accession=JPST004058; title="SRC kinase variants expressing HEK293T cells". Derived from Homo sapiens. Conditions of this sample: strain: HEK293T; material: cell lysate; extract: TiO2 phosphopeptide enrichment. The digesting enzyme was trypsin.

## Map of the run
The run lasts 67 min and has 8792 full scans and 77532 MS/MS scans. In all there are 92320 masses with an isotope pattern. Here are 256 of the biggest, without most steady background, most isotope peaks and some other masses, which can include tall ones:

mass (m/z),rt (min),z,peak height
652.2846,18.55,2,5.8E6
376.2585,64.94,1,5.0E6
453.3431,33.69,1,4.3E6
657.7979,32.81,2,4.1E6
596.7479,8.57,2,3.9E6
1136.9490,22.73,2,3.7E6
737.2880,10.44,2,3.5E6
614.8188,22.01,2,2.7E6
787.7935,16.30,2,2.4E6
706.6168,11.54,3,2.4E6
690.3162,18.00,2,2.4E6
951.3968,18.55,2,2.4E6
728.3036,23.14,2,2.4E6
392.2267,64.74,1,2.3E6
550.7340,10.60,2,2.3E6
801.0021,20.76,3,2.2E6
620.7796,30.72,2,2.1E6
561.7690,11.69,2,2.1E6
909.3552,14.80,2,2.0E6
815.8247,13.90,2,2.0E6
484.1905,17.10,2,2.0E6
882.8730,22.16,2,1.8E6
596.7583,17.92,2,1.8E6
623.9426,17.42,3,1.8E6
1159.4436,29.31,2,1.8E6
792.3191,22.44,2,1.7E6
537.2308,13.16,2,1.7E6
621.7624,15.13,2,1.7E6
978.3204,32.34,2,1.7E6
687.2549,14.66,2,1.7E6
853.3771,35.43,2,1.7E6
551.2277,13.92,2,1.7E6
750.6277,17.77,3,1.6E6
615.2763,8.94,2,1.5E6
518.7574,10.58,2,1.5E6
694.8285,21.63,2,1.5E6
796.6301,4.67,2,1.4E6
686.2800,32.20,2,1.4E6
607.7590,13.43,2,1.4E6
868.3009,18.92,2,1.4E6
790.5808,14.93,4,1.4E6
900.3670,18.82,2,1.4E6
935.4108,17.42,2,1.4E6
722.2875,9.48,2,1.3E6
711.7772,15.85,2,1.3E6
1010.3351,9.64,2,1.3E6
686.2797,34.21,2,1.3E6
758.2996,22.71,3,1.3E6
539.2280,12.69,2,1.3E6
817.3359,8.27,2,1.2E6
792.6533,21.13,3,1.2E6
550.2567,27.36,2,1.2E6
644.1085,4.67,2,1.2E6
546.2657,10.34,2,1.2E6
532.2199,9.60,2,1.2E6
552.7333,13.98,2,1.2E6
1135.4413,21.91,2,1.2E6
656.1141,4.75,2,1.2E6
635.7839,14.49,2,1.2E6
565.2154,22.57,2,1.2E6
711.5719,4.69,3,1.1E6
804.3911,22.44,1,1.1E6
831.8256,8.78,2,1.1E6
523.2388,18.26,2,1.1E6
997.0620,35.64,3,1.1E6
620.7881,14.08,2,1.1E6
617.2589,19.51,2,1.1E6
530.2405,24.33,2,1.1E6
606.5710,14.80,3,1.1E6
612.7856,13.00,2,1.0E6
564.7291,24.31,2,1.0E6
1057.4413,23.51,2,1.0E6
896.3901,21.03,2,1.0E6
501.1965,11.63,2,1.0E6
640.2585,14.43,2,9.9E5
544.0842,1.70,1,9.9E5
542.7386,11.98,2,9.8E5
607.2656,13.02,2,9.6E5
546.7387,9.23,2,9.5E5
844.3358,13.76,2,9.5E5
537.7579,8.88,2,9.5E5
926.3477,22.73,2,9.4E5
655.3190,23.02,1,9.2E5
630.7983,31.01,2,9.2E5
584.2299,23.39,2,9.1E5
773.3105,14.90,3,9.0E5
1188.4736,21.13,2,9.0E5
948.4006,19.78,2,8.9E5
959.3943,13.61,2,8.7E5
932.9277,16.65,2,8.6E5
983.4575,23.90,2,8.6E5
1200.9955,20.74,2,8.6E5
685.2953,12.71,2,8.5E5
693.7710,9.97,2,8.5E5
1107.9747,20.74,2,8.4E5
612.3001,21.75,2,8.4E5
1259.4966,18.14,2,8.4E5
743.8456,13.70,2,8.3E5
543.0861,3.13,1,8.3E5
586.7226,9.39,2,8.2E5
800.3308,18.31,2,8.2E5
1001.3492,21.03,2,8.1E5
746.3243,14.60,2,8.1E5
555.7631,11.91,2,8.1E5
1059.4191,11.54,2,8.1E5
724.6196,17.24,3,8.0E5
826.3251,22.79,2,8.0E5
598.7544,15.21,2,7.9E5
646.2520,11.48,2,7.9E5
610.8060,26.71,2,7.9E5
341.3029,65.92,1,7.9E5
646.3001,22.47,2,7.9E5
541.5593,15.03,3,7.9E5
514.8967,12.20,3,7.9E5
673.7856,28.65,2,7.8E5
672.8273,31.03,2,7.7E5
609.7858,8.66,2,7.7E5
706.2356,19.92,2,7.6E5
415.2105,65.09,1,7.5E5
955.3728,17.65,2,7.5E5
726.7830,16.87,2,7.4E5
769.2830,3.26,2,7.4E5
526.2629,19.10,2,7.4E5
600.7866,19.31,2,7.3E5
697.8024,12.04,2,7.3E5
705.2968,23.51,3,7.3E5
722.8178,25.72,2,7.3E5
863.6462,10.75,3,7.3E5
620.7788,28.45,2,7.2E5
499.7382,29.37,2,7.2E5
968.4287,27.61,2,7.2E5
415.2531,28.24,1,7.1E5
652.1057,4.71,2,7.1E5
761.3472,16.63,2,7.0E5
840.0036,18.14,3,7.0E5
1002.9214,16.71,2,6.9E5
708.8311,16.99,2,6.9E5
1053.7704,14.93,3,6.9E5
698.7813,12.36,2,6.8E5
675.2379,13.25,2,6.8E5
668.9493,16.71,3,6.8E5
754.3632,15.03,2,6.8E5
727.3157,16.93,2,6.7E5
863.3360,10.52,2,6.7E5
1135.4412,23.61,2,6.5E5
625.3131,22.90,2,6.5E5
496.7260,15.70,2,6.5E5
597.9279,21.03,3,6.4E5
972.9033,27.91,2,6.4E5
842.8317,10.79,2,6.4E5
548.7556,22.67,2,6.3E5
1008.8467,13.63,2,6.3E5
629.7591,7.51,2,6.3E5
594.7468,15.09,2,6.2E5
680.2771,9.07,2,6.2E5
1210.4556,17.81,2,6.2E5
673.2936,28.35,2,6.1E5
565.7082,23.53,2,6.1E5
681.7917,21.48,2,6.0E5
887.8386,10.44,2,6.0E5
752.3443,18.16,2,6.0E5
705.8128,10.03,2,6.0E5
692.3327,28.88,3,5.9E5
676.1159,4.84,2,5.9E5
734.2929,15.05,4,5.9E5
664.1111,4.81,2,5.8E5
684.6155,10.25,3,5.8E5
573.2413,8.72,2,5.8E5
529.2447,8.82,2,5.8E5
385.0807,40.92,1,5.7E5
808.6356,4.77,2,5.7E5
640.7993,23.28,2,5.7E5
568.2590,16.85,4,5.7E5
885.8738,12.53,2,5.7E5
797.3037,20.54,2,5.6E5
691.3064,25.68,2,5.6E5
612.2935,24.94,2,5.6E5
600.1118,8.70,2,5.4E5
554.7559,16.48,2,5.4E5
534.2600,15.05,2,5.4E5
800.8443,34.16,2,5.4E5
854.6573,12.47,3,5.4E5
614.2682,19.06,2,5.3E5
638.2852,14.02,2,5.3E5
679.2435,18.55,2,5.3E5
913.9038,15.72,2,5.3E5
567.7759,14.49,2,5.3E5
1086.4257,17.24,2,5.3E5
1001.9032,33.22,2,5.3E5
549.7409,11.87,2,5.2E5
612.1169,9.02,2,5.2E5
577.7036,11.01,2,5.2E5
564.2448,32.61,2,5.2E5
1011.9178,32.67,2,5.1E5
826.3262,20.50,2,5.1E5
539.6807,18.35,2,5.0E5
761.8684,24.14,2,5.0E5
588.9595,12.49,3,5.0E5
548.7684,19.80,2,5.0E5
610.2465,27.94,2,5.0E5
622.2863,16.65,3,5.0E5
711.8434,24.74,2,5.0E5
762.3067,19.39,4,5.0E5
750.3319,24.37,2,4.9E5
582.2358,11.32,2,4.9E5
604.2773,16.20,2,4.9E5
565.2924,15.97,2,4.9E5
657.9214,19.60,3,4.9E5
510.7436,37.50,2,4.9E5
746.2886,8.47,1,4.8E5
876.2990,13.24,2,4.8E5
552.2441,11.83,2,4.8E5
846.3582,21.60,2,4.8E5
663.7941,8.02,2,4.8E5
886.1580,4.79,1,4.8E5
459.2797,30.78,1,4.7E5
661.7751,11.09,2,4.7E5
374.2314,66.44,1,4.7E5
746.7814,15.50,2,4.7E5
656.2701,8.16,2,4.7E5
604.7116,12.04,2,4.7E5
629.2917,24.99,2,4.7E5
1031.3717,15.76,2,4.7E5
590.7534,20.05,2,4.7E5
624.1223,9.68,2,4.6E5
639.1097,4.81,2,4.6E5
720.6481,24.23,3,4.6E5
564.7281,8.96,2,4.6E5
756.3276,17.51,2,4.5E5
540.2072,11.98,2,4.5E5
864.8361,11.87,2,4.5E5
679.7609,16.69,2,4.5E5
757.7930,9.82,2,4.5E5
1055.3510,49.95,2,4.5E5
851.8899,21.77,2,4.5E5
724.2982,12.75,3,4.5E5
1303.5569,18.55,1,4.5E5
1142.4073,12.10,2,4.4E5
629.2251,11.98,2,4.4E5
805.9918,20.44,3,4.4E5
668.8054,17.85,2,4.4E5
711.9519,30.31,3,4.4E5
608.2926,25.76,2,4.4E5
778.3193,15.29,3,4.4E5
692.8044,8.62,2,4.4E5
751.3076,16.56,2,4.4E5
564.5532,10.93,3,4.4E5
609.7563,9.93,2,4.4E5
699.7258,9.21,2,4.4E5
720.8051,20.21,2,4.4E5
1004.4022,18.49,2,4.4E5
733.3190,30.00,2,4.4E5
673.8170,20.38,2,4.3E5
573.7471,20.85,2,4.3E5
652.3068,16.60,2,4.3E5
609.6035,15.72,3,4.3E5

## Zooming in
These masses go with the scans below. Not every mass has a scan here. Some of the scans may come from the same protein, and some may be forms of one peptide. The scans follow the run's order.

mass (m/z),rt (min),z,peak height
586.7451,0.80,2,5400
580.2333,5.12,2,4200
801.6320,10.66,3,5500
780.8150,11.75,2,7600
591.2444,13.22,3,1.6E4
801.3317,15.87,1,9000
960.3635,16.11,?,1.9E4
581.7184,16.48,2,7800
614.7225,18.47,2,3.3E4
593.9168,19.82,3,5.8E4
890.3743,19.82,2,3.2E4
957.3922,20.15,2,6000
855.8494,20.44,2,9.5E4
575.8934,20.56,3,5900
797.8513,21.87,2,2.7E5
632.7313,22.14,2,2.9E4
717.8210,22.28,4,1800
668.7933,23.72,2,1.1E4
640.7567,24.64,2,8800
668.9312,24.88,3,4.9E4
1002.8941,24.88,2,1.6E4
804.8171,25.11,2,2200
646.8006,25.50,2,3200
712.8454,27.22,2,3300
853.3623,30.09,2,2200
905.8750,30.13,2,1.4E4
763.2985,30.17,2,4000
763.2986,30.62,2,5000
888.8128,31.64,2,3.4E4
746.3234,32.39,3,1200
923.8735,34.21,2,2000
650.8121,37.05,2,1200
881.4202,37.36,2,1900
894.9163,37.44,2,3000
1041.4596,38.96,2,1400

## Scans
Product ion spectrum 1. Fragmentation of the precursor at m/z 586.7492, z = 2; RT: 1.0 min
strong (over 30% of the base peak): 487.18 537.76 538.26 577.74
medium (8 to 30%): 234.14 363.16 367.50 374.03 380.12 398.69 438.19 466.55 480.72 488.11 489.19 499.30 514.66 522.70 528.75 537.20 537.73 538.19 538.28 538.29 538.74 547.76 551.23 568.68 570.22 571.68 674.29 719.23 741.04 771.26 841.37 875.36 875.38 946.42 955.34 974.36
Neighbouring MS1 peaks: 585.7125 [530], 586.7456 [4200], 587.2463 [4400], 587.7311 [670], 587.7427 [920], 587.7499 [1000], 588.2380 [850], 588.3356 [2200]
Explained peaks: y2 = 234.14, y5 = 551.23, y9++ = 487.18, y10++ = 522.70, y7-H2O = 771.26, y9-H3PO4 = 875.38, y9-H2O = 955.34, y9-H3PO4++ = 438.19, y10-H3PO4 = 946.42, b9-H3PO4 = 841.37, prec-H3PO4++ = 537.76, prec-H2O++ = 577.74
Putative peptide: KAPSAS[Phospho]DSDSK, probability 0.50; alternatively KAPS[Phospho]ASDSDSK, probability 0.30; alternatively KAPSASDS[Phospho]DSK, probability 0.10
The doubt is over which residue is modified.
Protein: Hepatoma-derived growth factor-related protein 2 (HDGFL2, Q7Z4V5)

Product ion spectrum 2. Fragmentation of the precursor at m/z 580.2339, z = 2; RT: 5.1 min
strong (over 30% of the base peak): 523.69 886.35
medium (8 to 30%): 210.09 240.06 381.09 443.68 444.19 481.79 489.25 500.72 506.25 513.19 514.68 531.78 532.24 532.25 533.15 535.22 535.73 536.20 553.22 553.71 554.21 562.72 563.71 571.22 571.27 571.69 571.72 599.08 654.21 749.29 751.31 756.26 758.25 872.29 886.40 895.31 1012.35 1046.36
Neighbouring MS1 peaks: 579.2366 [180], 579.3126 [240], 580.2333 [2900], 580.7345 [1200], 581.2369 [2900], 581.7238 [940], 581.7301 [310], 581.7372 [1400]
Explained peaks: y6 = 749.29, y7 = 886.35, y7++ = 443.68, y8++ = 523.69, b4 = 654.21, y8-H2O++ = 514.68, prec-NH3++ = 571.72
Putative peptide: LC[Carbamidomethyl]HY[Phospho]TSGNK, probability 0.99
Protein: Zinc finger protein 507 (ZNF507, Q8TCN5)

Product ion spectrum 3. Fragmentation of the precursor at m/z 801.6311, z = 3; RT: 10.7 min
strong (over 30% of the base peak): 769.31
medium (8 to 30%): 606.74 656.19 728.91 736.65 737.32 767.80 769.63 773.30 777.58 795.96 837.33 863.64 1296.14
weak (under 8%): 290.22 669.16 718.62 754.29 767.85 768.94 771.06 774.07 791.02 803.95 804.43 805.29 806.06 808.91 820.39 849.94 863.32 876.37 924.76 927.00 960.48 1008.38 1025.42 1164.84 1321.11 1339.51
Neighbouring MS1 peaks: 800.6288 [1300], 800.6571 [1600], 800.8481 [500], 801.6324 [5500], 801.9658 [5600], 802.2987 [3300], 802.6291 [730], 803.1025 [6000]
Explained peaks: y6 = 754.29, y8 = 1025.42, b6 = 669.16, b13++ = 767.80, y8-NH3 = 1008.38, y15-H3PO4++ = 876.37, prec-NH3+++ = 795.96
Putative peptide: GES[Phospho]AEDKEHEEGRDS[Phospho]EEGPR, probability 0.90
Protein: Hepatoma-derived growth factor-related protein 2 (HDGFL2, Q7Z4V5)

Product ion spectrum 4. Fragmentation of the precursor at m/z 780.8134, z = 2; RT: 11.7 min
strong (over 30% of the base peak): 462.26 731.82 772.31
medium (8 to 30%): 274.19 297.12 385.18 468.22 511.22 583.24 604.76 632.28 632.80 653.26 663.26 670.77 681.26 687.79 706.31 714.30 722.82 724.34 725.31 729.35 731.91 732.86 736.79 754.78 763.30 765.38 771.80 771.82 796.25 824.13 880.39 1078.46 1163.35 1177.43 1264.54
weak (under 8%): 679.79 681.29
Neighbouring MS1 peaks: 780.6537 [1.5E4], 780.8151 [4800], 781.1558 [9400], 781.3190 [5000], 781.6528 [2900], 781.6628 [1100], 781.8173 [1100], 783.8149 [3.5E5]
Explained peaks: y2 = 274.19, y4 = 462.26, y7 = 765.38, y8 = 880.39, y12++ = 681.26, b4 = 385.18, b7 = 796.25, y10-H3PO4 = 1078.46, y12-H3PO4++ = 632.28, y13-NH3++ = 736.79, b6-H3PO4 = 583.24, prec-H3PO4++ = 731.82, prec-H2O++ = 771.80
Putative peptide: AQGQES[Phospho]DSSETSVR, probability 0.90
Protein: Histone-lysine N-methyltransferase 2A (KMT2A, Q03164)

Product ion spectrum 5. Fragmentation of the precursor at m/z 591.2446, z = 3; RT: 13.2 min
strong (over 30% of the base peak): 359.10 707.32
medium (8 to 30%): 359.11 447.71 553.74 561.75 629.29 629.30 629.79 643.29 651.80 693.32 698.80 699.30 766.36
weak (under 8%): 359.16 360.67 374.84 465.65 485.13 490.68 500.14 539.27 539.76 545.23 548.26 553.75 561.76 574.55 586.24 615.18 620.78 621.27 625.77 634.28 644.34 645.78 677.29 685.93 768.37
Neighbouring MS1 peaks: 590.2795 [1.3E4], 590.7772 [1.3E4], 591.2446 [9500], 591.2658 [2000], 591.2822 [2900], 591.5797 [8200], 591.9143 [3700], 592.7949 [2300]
Explained peaks: no ion series assigned
Putative peptide: no confident match

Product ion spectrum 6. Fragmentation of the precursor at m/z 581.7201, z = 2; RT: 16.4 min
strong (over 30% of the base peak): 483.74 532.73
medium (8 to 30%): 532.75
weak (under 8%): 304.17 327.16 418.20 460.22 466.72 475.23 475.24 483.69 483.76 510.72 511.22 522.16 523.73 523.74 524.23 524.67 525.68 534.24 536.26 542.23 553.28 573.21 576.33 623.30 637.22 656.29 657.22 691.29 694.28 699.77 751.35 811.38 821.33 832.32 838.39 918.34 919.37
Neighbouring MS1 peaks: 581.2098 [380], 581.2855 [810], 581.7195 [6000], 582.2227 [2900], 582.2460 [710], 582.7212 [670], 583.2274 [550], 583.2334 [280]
Explained peaks: b2 = 304.17, b4-H3PO4 = 536.26, b5-H3PO4 = 623.30, b6-H3PO4 = 751.35, b7-H3PO4 = 918.34, prec-H3PO4++ = 532.73, prec-NH3++ = 573.21
Putative peptide: RFS[Phospho]YSQS[Phospho]K, probability 0.60; alternatively RFSYS[Phospho]QS[Phospho]K, probability 0.35
The doubt is over which residue is modified.
Protein: Serine/arginine-rich splicing factor 12 (SRSF12, Q8WXF0)

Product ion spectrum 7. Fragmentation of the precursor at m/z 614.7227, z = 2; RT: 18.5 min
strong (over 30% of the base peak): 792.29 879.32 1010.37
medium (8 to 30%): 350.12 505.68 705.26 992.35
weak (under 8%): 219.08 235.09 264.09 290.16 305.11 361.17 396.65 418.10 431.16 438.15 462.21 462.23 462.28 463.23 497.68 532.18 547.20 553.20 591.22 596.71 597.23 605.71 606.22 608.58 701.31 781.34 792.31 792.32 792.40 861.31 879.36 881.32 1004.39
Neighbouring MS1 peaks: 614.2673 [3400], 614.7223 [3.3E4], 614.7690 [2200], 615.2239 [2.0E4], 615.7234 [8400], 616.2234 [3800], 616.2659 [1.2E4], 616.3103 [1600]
Explained peaks: y4 = 462.23, y5 = 705.26, y6 = 792.29, y6++ = 396.65, y7 = 879.32, y8 = 1010.37, y8++ = 505.68, b2 = 219.08, b3 = 350.12, y7-H2O = 861.31, y7-H2O++ = 431.16, y8-H2O = 992.35, prec-H2O++ = 605.71, prec-NH3++ = 606.22, internal SSY[Phospho] = 418.10
Putative peptide: SMMSSY[Phospho]TADR, probability 0.99
Protein: Protein SON (SON, P18583)

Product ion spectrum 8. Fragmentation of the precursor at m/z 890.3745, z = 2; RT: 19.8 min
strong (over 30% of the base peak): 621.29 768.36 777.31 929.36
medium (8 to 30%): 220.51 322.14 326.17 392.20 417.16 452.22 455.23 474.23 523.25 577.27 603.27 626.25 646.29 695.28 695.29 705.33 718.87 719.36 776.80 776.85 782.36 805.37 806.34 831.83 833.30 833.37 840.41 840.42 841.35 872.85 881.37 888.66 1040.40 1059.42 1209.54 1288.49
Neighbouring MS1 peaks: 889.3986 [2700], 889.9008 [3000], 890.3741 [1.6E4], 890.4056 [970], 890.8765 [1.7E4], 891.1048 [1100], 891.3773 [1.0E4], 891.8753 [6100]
Explained peaks: y3 = 452.22, y6 = 929.36, y9 = 1288.49, y10++ = 695.28, y11++ = 776.80, b5 = 621.29, y7-H2O = 1040.40, y12-H2O++ = 831.83, b4-H2O = 474.23, b5-H2O = 603.27, b7-H2O = 833.37, prec-H2O++ = 881.37
Putative peptide: VQYTETEPY[Phospho]HNYR, probability 0.90; alternatively VQYTETEPYHNY[Phospho]R, probability 0.10
The doubt is over which residue is modified.
Protein: Zinc finger CCCH domain-containing protein 18 (ZC3H18, Q86VM9)

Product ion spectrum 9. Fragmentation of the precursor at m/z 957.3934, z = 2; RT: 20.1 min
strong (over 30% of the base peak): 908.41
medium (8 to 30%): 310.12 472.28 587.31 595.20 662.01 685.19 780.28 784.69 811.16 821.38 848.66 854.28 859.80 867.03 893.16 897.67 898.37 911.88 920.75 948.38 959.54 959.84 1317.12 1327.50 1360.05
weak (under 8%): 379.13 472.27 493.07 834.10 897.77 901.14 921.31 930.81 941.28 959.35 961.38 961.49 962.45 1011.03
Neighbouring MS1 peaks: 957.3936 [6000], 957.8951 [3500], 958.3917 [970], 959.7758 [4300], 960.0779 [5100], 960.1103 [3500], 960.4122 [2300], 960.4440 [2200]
Explained peaks: y4 = 472.28, y5 = 587.31, b8 = 685.19, b13 = 1327.50, prec-H3PO4++ = 908.41, prec-H2O++ = 948.38
Putative peptide: GSGGSS[Phospho]GDELREDDEPVK, probability 0.20; alternatively GSGGS[Phospho]SGDELREDDEPVK, probability 0.20; alternatively GS[Phospho]GGSSGDELREDDEPVK, probability 0.15
The doubt is over which residue is modified.
Protein: Hepatoma-derived growth factor-related protein 2 (HDGFL2, Q7Z4V5), if the peptide is right

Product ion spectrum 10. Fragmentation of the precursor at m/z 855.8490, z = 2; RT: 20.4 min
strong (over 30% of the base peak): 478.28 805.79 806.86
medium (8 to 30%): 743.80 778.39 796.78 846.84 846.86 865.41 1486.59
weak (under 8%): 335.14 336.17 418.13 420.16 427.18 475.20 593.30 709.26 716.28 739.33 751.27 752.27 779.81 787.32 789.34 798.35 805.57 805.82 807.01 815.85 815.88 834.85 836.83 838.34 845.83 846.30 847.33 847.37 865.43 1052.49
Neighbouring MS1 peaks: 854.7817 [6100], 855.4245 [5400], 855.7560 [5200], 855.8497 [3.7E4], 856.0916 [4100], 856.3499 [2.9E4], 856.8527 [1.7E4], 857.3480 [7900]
Explained peaks: y4 = 478.28, y5 = 593.30, y7 = 778.39, y8 = 865.41, y14 = 1486.59, y14++ = 743.80, y15++ = 787.32, b5-H2O = 475.20, prec-H3PO4++ = 806.86, prec-H2O++ = 846.84, prec-NH3++ = 847.33
Putative peptide: HSGPNS[Phospho]ADSANDGFVR, probability 0.85
Protein: Heterogeneous nuclear ribonucleoprotein F (HNRNPF, P52597)

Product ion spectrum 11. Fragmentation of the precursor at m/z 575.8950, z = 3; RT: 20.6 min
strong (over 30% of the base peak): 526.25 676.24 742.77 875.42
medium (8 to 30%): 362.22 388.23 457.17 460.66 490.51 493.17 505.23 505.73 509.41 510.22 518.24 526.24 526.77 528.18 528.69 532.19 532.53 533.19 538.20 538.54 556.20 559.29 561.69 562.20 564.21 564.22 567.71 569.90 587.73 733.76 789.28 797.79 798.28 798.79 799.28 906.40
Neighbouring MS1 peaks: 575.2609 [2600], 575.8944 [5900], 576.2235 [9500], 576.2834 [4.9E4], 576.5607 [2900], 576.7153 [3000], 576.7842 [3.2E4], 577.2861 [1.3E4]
Explained peaks: y4 = 562.20, y7++ = 528.18, y11++ = 742.77, y12+++ = 538.20, y10-H2O++ = 676.24, y11-H2O++ = 733.76, y12-H2O++ = 797.79, y12-NH3++ = 798.28
Putative peptide: LQDEANY[Phospho]HLY[Phospho]GSR, probability 0.75; alternatively LQDEANY[Phospho]HLYGS[Phospho]R, probability 0.10
The doubt is over which residue is modified.
Protein: Receptor-interacting serine/threonine-protein kinase 1 (RIPK1, Q13546)

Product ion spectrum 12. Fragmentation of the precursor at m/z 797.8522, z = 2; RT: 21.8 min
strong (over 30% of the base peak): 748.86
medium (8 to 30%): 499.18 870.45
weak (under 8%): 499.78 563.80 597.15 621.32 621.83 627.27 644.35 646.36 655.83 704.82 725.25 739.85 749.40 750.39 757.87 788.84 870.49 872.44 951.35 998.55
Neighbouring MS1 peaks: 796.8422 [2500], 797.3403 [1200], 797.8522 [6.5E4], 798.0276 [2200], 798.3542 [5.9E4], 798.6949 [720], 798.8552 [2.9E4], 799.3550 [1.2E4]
Explained peaks: y6 = 644.35, y8 = 870.45, y9 = 998.55, y9++ = 499.78, y11++ = 563.80, y12++ = 621.32, y13++ = 704.82, b6 = 597.15, b7 = 725.25, b9 = 951.35, y13-H3PO4++ = 655.83, b6-H3PO4 = 499.18, b7-H3PO4 = 627.27, prec-H3PO4++ = 748.86, prec-H2O++ = 788.84
Putative peptide: ADS[Phospho]DGAKPEPVAMAR, probability 0.90
Protein: Hepatoma-derived growth factor-related protein 2 (HDGFL2, Q7Z4V5)

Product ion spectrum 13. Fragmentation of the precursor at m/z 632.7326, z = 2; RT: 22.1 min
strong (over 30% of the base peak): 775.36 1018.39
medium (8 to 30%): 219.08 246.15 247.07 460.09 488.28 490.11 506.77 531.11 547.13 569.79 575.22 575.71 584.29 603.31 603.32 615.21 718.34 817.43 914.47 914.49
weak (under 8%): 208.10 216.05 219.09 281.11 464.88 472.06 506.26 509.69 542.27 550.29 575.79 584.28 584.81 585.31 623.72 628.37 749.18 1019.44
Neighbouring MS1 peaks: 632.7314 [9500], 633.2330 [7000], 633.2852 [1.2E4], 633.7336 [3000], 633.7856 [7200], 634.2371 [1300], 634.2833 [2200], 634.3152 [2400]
Explained peaks: y2 = 246.15, y4 = 488.28, y5 = 603.31, y6 = 718.34, y7 = 775.36, y8 = 1018.39, y8++ = 509.69, y9++ = 575.22, b2 = 247.07, b3 = 490.11, b4 = 547.13, y5-H2O = 585.31, a2 = 219.08, prec-H2O++ = 623.72, internal Y[Phospho]GDD = 531.11
Putative peptide: DMY[Phospho]GDDLEAR, probability 0.99
Protein: SNW domain-containing protein 1 (SNW1, Q13573)

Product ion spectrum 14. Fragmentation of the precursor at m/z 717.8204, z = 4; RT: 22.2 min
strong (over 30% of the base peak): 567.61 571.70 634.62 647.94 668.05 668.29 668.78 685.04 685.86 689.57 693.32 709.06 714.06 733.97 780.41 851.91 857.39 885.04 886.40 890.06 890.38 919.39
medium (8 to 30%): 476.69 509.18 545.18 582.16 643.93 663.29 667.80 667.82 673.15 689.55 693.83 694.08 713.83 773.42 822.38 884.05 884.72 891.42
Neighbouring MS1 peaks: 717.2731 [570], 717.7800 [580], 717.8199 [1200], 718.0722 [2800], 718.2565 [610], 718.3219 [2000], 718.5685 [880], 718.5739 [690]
Explained peaks: y7 = 780.41, y12++ = 685.86, y15+++ = 567.61, b5 = 663.29, b8++ = 476.69, prec-H3PO4++++ = 693.32
Putative peptide: LS[Phospho]PERSSDSESNENEPHLPHGVSQR, probability 0.50
Protein: Zinc phosphodiesterase ELAC protein 2 (ELAC2, Q9BQ52), if the peptide is right

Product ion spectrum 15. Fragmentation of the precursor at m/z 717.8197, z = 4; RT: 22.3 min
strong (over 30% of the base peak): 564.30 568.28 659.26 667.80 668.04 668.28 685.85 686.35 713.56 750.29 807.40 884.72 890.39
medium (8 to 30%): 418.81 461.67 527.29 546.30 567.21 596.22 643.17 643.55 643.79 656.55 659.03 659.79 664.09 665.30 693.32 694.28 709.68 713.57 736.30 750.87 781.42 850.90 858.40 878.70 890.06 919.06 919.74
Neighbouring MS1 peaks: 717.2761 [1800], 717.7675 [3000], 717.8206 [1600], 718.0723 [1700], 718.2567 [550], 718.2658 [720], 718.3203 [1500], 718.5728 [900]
Explained peaks: y5 = 546.30, y10++ = 564.30, y12++ = 685.85, y14++ = 807.40, y15++ = 850.90, y24+++ = 919.06, b17+++ = 659.26, prec-H3PO4++++ = 693.32, prec-NH3++++ = 713.56, y12++ M+1 = 686.35
Putative peptide: LS[Phospho]PERSSDSESNENEPHLPHGVSQR, probability 0.65; alternatively LSPERSS[Phospho]DSESNENEPHLPHGVSQR, probability 0.10; alternatively LSPERS[Phospho]SDSESNENEPHLPHGVSQR, probability 0.10; alternatively LSPERSSDS[Phospho]ESNENEPHLPHGVSQR, probability 0.05
The doubt is over which residue is modified.
Protein: Zinc phosphodiesterase ELAC protein 2 (ELAC2, Q9BQ52)

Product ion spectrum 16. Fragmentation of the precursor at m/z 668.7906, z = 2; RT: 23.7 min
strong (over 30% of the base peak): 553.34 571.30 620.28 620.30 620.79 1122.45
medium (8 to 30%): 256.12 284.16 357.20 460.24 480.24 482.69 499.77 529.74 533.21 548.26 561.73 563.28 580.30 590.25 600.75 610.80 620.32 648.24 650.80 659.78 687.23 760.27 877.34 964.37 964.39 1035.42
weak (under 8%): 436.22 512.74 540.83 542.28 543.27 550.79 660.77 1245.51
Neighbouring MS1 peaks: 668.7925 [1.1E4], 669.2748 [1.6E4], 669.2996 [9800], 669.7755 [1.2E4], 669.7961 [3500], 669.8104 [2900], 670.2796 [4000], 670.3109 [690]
Explained peaks: y4 = 533.21, y5 = 648.24, y7 = 877.34, y8 = 964.37, y8++ = 482.69, y9 = 1035.42, y10 = 1122.45, y10++ = 561.73, b5 = 460.24, y10-H3PO4++ = 512.74, b3-H2O = 284.16, b6-H2O = 543.27, prec-H2O++ = 659.78
Putative peptide: TLSASTQDLS[Phospho]PH, probability 0.99
Protein: Kinesin light chain 3 (KLC3, Q6P597)

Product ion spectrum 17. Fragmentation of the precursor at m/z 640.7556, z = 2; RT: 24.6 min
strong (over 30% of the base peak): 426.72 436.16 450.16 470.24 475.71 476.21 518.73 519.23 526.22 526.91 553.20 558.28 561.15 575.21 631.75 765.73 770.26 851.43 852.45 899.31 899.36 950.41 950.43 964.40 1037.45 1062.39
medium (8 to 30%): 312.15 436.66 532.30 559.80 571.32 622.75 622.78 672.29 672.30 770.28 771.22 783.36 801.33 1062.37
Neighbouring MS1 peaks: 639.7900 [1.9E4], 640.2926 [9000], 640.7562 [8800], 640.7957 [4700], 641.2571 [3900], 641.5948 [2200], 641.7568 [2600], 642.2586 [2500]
Explained peaks: y7 = 783.36, b7 = 770.26, b8 = 899.31, b8++ = 450.16, b9 = 1062.37, b10++ = 575.21, b7-H3PO4 = 672.30, b8-H3PO4 = 801.33, b9-H3PO4 = 964.40, b10-H3PO4++ = 526.22, prec-H2O++ = 631.75
Putative peptide: KS[Phospho]DSSGQEYSL, probability 0.40; alternatively KSDS[Phospho]SGQEYSL, probability 0.30; alternatively KSDSS[Phospho]GQEYSL, probability 0.30
The doubt is over which residue is modified.
Protein: BTB/POZ domain-containing protein KCTD3 (KCTD3, Q9Y597)

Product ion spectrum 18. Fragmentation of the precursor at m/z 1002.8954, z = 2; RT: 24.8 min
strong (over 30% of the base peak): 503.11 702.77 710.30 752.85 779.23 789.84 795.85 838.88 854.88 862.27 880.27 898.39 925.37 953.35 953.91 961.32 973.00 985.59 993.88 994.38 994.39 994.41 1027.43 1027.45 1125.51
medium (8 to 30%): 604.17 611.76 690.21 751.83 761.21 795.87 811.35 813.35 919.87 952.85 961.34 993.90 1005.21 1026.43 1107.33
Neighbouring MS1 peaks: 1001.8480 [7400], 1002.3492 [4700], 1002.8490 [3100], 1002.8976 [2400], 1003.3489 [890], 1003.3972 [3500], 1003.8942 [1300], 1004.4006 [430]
Explained peaks: y6 = 710.30, y7 = 811.35, y8 = 898.39, y9 = 1026.43, y10 = 1125.51, y13++ = 751.83, b4 = 503.11, b6 = 779.23, b7 = 880.27, b16++ = 925.37, b6-H2O = 761.21, b7-H2O = 862.27, b8-H2O = 961.34, prec-H3PO4++ = 953.91, prec-H2O++ = 993.88, prec-NH3++ = 994.38, y9 M+1 = 1027.45
Putative peptide: YGDS[Phospho]EFTVQSTTGHC[Carbamidomethyl]VH, probability 0.90; alternatively Y[Phospho]GDSEFTVQSTTGHC[Carbamidomethyl]VH, probability 0.10
The doubt is over which residue is modified.
Protein: Heterogeneous nuclear ribonucleoprotein F (HNRNPF, P52597)

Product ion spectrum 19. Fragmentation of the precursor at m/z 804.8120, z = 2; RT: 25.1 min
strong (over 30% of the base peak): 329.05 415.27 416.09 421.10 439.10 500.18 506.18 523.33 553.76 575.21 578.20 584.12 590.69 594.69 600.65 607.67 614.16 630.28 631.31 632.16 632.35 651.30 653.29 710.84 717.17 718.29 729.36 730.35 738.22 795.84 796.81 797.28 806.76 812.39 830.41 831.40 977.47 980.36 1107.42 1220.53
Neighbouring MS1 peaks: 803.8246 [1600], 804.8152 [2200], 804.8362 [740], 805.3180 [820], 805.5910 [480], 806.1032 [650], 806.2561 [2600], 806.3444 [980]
Explained peaks: y6 = 630.28, y7 = 729.36, y8 = 830.41, y9 = 977.47, y10++ = 553.76, b5 = 632.16, b9 = 1107.42, y8-H2O = 812.39, b5-H2O = 614.16
Putative peptide: YGDS[Phospho]EFTVQSTTGH, probability 0.55; alternatively Y[Phospho]GDSEFTVQSTTGH, probability 0.35
The doubt is over which residue is modified.
Protein: Heterogeneous nuclear ribonucleoprotein F (HNRNPF, P52597)

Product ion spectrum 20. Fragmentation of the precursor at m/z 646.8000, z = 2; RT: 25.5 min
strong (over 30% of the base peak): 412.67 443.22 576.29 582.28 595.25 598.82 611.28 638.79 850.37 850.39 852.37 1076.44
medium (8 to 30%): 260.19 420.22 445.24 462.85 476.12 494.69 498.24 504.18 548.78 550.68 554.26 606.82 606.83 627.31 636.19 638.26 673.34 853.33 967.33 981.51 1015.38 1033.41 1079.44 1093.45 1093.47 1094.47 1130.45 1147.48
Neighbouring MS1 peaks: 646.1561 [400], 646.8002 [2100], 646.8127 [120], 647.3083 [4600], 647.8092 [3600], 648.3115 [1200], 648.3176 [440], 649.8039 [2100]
Explained peaks: y2 = 260.19, y6 = 850.37, y8 = 1093.47, y9++ = 611.28, b4 = 443.22, b6 = 627.31, b8 = 1033.41, y8-NH3 = 1076.44, b8-H2O = 1015.38, y8 M+1 = 1094.47
Putative peptide: AKQDPSYY[Phospho]LK, probability 0.60; alternatively AKQDPSY[Phospho]YLK, probability 0.35
The doubt is over which residue is modified.
Protein: RING-type E3 ubiquitin-protein ligase PPIL2 (PPIL2, Q13356)

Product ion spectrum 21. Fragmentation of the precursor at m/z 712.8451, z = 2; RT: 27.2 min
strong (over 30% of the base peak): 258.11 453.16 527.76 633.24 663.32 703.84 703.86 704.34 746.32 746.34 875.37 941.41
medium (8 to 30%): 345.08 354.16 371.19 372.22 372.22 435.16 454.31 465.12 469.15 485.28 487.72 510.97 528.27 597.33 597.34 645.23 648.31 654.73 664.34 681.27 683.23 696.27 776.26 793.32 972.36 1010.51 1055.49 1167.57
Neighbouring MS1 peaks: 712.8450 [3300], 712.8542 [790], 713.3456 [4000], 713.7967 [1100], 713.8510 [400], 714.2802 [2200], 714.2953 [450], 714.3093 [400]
Explained peaks: y3 = 372.22, y5 = 597.34, y7 = 941.41, y8++ = 527.76, y9 = 1167.57, b2 = 258.11, b3 = 371.19, b3-NH3 = 354.16, prec-H2O++ = 703.84, prec-NH3++ = 704.34, internal Y[Phospho]PQ = 469.15
Putative peptide: QELITY[Phospho]PQPQK, probability 0.55; alternatively QELIT[Phospho]YPQPQK, probability 0.45
The doubt is over which residue is modified.
Protein: RNA-binding protein 6 (RBM6, P78332)

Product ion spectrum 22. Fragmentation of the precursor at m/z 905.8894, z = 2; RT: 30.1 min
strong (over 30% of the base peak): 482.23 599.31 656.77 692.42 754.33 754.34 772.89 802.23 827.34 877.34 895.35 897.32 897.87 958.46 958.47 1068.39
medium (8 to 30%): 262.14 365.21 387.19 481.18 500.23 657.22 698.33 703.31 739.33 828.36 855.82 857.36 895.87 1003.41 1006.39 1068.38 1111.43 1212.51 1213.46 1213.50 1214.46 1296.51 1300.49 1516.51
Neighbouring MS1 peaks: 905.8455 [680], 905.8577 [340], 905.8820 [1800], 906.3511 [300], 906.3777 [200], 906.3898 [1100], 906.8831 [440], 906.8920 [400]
Explained peaks: y6 = 877.34, y8 = 1111.43, y12++ = 754.33, b5 = 500.23, b6 = 599.31, b5-H2O = 482.23
Putative peptide: SSEPVVTM[Oxidation]SVEY[Phospho]QMK, probability 0.85
Protein: Protein SON (SON, P18583)

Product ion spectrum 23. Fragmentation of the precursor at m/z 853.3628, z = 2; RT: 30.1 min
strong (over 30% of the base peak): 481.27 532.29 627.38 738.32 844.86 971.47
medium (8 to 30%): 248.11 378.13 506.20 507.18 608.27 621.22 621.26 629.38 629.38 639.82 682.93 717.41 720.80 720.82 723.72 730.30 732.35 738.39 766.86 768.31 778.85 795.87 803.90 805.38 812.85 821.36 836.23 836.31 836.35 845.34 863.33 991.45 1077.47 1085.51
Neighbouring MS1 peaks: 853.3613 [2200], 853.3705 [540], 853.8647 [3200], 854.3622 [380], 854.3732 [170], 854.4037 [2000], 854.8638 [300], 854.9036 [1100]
Explained peaks: y5 = 627.38, y7 = 971.47, y8 = 1085.51, y11++ = 738.32, b3 = 378.13, b4 = 506.20, b5 = 621.22, b7 = 836.31, prec-CH4SO++ = 821.36, prec-NH3++ = 844.86
Putative peptide: TEM[Oxidation]QDNTY[Phospho]PEILR, probability 0.95
Protein: ATP-dependent RNA helicase DHX15 (DHX15, O43143)

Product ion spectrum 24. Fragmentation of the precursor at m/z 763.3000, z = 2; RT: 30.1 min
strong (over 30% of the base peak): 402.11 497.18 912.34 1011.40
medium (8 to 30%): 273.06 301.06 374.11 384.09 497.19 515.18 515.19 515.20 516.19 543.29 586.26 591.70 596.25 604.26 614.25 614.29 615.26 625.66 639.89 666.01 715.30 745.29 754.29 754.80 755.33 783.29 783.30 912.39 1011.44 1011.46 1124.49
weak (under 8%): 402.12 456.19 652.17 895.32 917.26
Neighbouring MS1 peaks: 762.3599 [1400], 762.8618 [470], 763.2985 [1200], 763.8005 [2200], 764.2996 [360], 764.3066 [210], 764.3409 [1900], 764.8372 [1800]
Explained peaks: y5 = 783.30, y6 = 912.34, y7 = 1011.40, y8 = 1124.49, b2 = 301.06, b3 = 402.11, b4 = 515.19, b5 = 614.25, y6-NH3 = 895.32, y7-H2O++ = 497.19, y9-H2O++ = 604.26, b3-H2O = 384.09, b4-H2O = 497.18, b5-H2O = 596.25, a2 = 273.06, a3 = 374.11, prec-H2O++ = 754.29, prec-NH3++ = 754.80
Putative peptide: GY[Phospho]TLVEY[Phospho]ETYK, probability 0.80; alternatively GY[Phospho]TLVEYETY[Phospho]K, probability 0.15
The doubt is over which residue is modified.
Protein: RNA-binding protein 8A (RBM8A, Q9Y5S9)

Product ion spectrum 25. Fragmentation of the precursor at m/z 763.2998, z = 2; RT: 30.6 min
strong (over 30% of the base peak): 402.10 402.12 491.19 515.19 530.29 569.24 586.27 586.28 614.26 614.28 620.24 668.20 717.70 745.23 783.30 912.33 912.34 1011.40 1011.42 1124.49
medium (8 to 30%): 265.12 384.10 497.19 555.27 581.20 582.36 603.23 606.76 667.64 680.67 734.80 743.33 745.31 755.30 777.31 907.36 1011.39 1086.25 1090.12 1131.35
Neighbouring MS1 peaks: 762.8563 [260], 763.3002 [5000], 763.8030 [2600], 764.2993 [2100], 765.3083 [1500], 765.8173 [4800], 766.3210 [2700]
Explained peaks: y3 = 491.19, y4 = 620.24, y5 = 783.30, y6 = 912.34, y7 = 1011.40, y8 = 1124.49, y10++ = 734.80, b3 = 402.10, b4 = 515.19, b5 = 614.26, b3-H2O = 384.10, b4-H2O = 497.19, a5 = 586.27
Putative peptide: GY[Phospho]TLVEYETY[Phospho]K, probability 0.99
Protein: RNA-binding protein 8A (RBM8A, Q9Y5S9)

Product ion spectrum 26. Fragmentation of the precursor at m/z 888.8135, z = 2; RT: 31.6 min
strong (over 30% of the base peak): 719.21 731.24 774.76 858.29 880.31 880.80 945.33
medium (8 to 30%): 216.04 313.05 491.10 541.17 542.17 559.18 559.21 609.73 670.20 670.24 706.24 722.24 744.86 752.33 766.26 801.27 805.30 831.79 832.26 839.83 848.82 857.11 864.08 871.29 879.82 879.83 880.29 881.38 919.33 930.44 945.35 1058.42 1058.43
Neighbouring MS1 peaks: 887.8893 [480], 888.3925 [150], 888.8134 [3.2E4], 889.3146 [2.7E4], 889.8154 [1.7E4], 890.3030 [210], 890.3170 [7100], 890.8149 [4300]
Explained peaks: y4 = 670.24, y5 = 801.27, y6 = 858.29, y7 = 945.33, y8 = 1058.42, y9++ = 609.73, y10++ = 731.24, y11++ = 774.76, b4 = 559.18, b5 = 719.21, b7 = 919.33, y10-H2O++ = 722.24, b4-H2O = 541.17, prec-H3PO4++ = 839.83, prec-H2O++ = 879.82, prec-NH3++ = 880.29
Putative peptide: DLSY[Phospho]C[Carbamidomethyl]LSGMY[Phospho]DHR, probability 0.99
Protein: Heterogeneous nuclear ribonucleoprotein F (HNRNPF, P52597)

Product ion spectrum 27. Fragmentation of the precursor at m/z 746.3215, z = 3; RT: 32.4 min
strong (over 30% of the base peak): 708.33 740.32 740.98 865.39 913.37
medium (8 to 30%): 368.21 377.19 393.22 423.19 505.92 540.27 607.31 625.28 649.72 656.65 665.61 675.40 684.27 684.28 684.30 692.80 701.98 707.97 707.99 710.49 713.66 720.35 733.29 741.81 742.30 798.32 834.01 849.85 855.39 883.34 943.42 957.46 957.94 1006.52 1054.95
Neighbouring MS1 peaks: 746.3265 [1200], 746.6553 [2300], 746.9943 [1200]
Explained peaks: y11++ = 684.28, y13++ = 798.32, y15++ = 913.37, y18++ = 1054.95, y12-H3PO4++ = 692.80, y12-NH3++ = 733.29, b6-NH3 = 625.28, prec-H3PO4+++ = 713.66, prec-H2O+++ = 740.32
Putative peptide: QPSVETLDS[Phospho]PTGSHVEWC[Carbamidomethyl]K, probability 0.45; alternatively QPSVETLDSPTGS[Phospho]HVEWC[Carbamidomethyl]K, probability 0.35; alternatively QPSVETLDSPT[Phospho]GSHVEWC[Carbamidomethyl]K, probability 0.10
The doubt is over which residue is modified.
Protein: Phosphatidylinositol-3-phosphate phosphatase MTMR1 (MTMR1, Q13613)

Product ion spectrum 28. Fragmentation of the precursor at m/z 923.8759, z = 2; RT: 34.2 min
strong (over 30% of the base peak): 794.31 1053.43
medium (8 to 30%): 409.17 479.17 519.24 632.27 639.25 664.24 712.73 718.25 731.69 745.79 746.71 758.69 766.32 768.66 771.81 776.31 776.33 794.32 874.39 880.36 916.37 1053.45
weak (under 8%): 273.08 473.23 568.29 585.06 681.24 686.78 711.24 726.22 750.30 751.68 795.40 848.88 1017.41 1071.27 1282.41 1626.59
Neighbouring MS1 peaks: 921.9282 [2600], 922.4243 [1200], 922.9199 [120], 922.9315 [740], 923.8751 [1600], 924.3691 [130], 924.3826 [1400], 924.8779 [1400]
Explained peaks: y9 = 1053.43, y15++ = 880.36, b6 = 681.24, b7 = 794.32, y11-H2O++ = 632.27, b7-H2O = 776.31, a7 = 766.32
Putative peptide: SYGEEDIPFY[Phospho]SSSTGK, probability 0.35; alternatively SYGEEDIPFYS[Phospho]SSTGK, probability 0.10; alternatively SYGEEDIPFYSS[Phospho]STGK, probability 0.10; alternatively SYGEEDIPFYSSS[Phospho]TGK, probability 0.05
The doubt is over which residue is modified.
Protein: Histone-lysine N-methyltransferase 2A (KMT2A, Q03164), if the peptide is right

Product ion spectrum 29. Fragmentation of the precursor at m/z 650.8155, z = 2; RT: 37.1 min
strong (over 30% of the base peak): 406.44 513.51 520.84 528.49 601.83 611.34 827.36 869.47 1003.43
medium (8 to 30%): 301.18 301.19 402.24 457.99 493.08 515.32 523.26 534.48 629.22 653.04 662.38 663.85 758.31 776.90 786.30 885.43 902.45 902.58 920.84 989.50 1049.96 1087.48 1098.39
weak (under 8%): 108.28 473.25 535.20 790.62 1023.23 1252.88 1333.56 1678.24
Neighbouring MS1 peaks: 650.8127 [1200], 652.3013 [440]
Explained peaks: y3 = 301.18, y4 = 402.24, y5 = 515.32, y6 = 662.38, b6 = 786.30, y9-NH3 = 989.50, b8-H3PO4 = 902.45, a6 = 758.31, prec-H3PO4++ = 601.83
Putative peptide: T[Phospho]ISQEFLTPGK, probability 0.70; alternatively TIS[Phospho]QEFLTPGK, probability 0.20
The doubt is over which residue is modified.
Protein: Nexilin (NEXN, Q0ZGT2)

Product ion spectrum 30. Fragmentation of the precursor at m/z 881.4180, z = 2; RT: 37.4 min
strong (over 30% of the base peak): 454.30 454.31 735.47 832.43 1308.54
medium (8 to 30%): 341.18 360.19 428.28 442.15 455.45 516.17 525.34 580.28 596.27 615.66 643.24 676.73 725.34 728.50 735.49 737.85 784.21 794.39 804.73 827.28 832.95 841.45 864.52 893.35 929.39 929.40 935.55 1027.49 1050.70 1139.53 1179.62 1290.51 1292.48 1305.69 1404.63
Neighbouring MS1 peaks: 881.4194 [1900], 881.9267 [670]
Explained peaks: y4 = 454.30, y5 = 525.34, y7 = 735.47, y8 = 864.52, y9 = 935.55, y11 = 1179.62, y14++ = 737.85, y15++ = 794.39, b8 = 827.28, b13 = 1308.54, y13-H3PO4 = 1305.69, b4-H2O = 341.18, b10-H3PO4 = 929.39, b12-H3PO4 = 1139.53, b13-H2O = 1290.51, prec-H3PO4++ = 832.43
Putative peptide: SSIAGS[Phospho]EDAEPLAPPIK, probability 0.70; alternatively SS[Phospho]IAGSEDAEPLAPPIK, probability 0.15; alternatively S[Phospho]SIAGSEDAEPLAPPIK, probability 0.15
The doubt is over which residue is modified.
Protein: Histone-lysine N-methyltransferase 2A (KMT2A, Q03164)

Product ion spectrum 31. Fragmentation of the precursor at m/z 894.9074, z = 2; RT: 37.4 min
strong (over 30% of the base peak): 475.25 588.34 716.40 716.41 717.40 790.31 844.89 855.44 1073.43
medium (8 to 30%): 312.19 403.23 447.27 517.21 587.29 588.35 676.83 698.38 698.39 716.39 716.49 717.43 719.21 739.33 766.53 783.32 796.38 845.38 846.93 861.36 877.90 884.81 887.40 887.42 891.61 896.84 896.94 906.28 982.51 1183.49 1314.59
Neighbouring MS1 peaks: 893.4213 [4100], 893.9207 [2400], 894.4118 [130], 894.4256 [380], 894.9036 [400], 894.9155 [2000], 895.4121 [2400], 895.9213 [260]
Explained peaks: y3 = 403.23, y6 = 790.31, y7 = 861.36, y9 = 1073.43, y11 = 1314.59, y12++ = 739.33, b3 = 312.19, b4 = 475.25, b5 = 588.34, b6 = 716.40, y10-H2O = 1183.49, b6-H2O = 698.39, b9-NH3 = 982.51
Putative peptide: TPLYLQPDAY[Phospho]GSLDR, probability 0.85
Protein: RelA-associated inhibitor (PPP1R13L, Q8WUF5)

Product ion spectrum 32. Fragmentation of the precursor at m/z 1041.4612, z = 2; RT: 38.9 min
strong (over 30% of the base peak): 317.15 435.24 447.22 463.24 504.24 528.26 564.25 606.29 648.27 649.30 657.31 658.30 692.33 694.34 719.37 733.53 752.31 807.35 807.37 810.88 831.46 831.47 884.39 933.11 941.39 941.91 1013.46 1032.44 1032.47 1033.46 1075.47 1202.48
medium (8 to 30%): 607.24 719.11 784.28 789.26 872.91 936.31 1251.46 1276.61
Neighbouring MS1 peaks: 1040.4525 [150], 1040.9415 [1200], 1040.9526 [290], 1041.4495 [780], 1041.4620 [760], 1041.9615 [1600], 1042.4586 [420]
Explained peaks: y4 = 447.22, y5 = 504.24, y8 = 831.46, y16++ = 941.39, b6 = 692.33, b7 = 807.35, b10 = 1251.46
Putative peptide: TVDFTQDSNY[Phospho]LLTGGQDK, probability 0.55; alternatively TVDFTQDS[Phospho]NYLLTGGQDK, probability 0.30
The doubt is over which residue is modified.
Protein: Serine-threonine kinase receptor-associated protein (STRAP, Q9Y3F4)

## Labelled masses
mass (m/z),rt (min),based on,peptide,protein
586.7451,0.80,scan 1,KAPSAS[Phospho]DSDSK (site uncertain),HDGFL2
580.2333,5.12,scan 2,LC[Carbamidomethyl]HY[Phospho]TSGNK,ZNF507
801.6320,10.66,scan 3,GES[Phospho]AEDKEHEEGRDS[Phospho]EEGPR,HDGFL2
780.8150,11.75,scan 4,AQGQES[Phospho]DSSETSVR,KMT2A
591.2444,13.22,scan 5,unassigned,-
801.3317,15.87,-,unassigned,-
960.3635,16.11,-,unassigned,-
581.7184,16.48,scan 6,RFS[Phospho]YSQS[Phospho]K (site uncertain),SRSF12
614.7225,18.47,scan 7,SMMSSY[Phospho]TADR,SON
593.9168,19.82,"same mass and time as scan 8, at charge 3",VQYTETEPY[Phospho]HNYR (site uncertain),ZC3H18
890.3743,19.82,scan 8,VQYTETEPY[Phospho]HNYR (site uncertain),ZC3H18
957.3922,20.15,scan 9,GSGGSS[Phospho]GDELREDDEPVK (only a guess),"HDGFL2, if the peptide is right"
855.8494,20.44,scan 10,HSGPNS[Phospho]ADSANDGFVR,HNRNPF
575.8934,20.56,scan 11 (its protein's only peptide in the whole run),LQDEANY[Phospho]HLY[Phospho]GSR (site uncertain),RIPK1 (rests on one peptide)
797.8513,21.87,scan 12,ADS[Phospho]DGAKPEPVAMAR,HDGFL2
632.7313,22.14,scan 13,DMY[Phospho]GDDLEAR,SNW1
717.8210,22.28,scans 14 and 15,LS[Phospho]PERSSDSESNENEPHLPHGVSQR (site uncertain),ELAC2
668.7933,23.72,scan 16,TLSASTQDLS[Phospho]PH,KLC3
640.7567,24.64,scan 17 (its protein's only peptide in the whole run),KS[Phospho]DSSGQEYSL (site uncertain),KCTD3 (rests on one peptide)
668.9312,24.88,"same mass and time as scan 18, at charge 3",YGDS[Phospho]EFTVQSTTGHC[Carbamidomethyl]VH (site uncertain),HNRNPF
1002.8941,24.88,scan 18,YGDS[Phospho]EFTVQSTTGHC[Carbamidomethyl]VH (site uncertain),HNRNPF
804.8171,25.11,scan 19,YGDS[Phospho]EFTVQSTTGH (site uncertain),HNRNPF
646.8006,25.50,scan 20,AKQDPSYY[Phospho]LK (site uncertain),PPIL2
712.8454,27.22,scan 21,QELITY[Phospho]PQPQK (site uncertain),RBM6
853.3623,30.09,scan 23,TEM[Oxidation]QDNTY[Phospho]PEILR,DHX15
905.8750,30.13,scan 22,SSEPVVTM[Oxidation]SVEY[Phospho]QMK,SON
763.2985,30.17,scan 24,GY[Phospho]TLVEY[Phospho]ETYK (site uncertain),RBM8A
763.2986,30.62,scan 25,GY[Phospho]TLVEYETY[Phospho]K,RBM8A
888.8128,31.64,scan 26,DLSY[Phospho]C[Carbamidomethyl]LSGMY[Phospho]DHR,HNRNPF
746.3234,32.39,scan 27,QPSVETLDS[Phospho]PTGSHVEWC[Carbamidomethyl]K (site uncertain),MTMR1
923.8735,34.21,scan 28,SYGEEDIPFY[Phospho]SSSTGK (only a guess),"KMT2A, if the peptide is right"
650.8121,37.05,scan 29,T[Phospho]ISQEFLTPGK (site uncertain),NEXN
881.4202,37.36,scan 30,SSIAGS[Phospho]EDAEPLAPPIK (site uncertain),KMT2A
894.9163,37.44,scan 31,TPLYLQPDAY[Phospho]GSLDR,PPP1R13L
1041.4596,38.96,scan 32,TVDFTQDSNY[Phospho]LLTGGQDK (site uncertain),STRAP

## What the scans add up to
- Scans 1, 3 and 12: 3 peptides of Hepatoma-derived growth factor-related protein 2 (HDGFL2, Q7Z4V5). These scans cover residues 227-252 and 611-630 of its 671 residues. Scan 9 may belong here too.
- Scans 4 and 30: 2 peptides of Histone-lysine N-methyltransferase 2A (KMT2A, Q03164). These scans cover residues 1051-1064 and 1114-1130 of its 3969 residues. Scan 28 may belong here too.
- Scans 7 and 22: 2 peptides of Protein SON (SON, P18583). These scans cover residues 259-273 and 1113-1122 of its 2426 residues.
- Scans 10, 18, 19 and 26: 4 peptides of Heterogeneous nuclear ribonucleoprotein F (HNRNPF, P52597). These scans cover residues 99-114 and 263-292 of its 415 residues.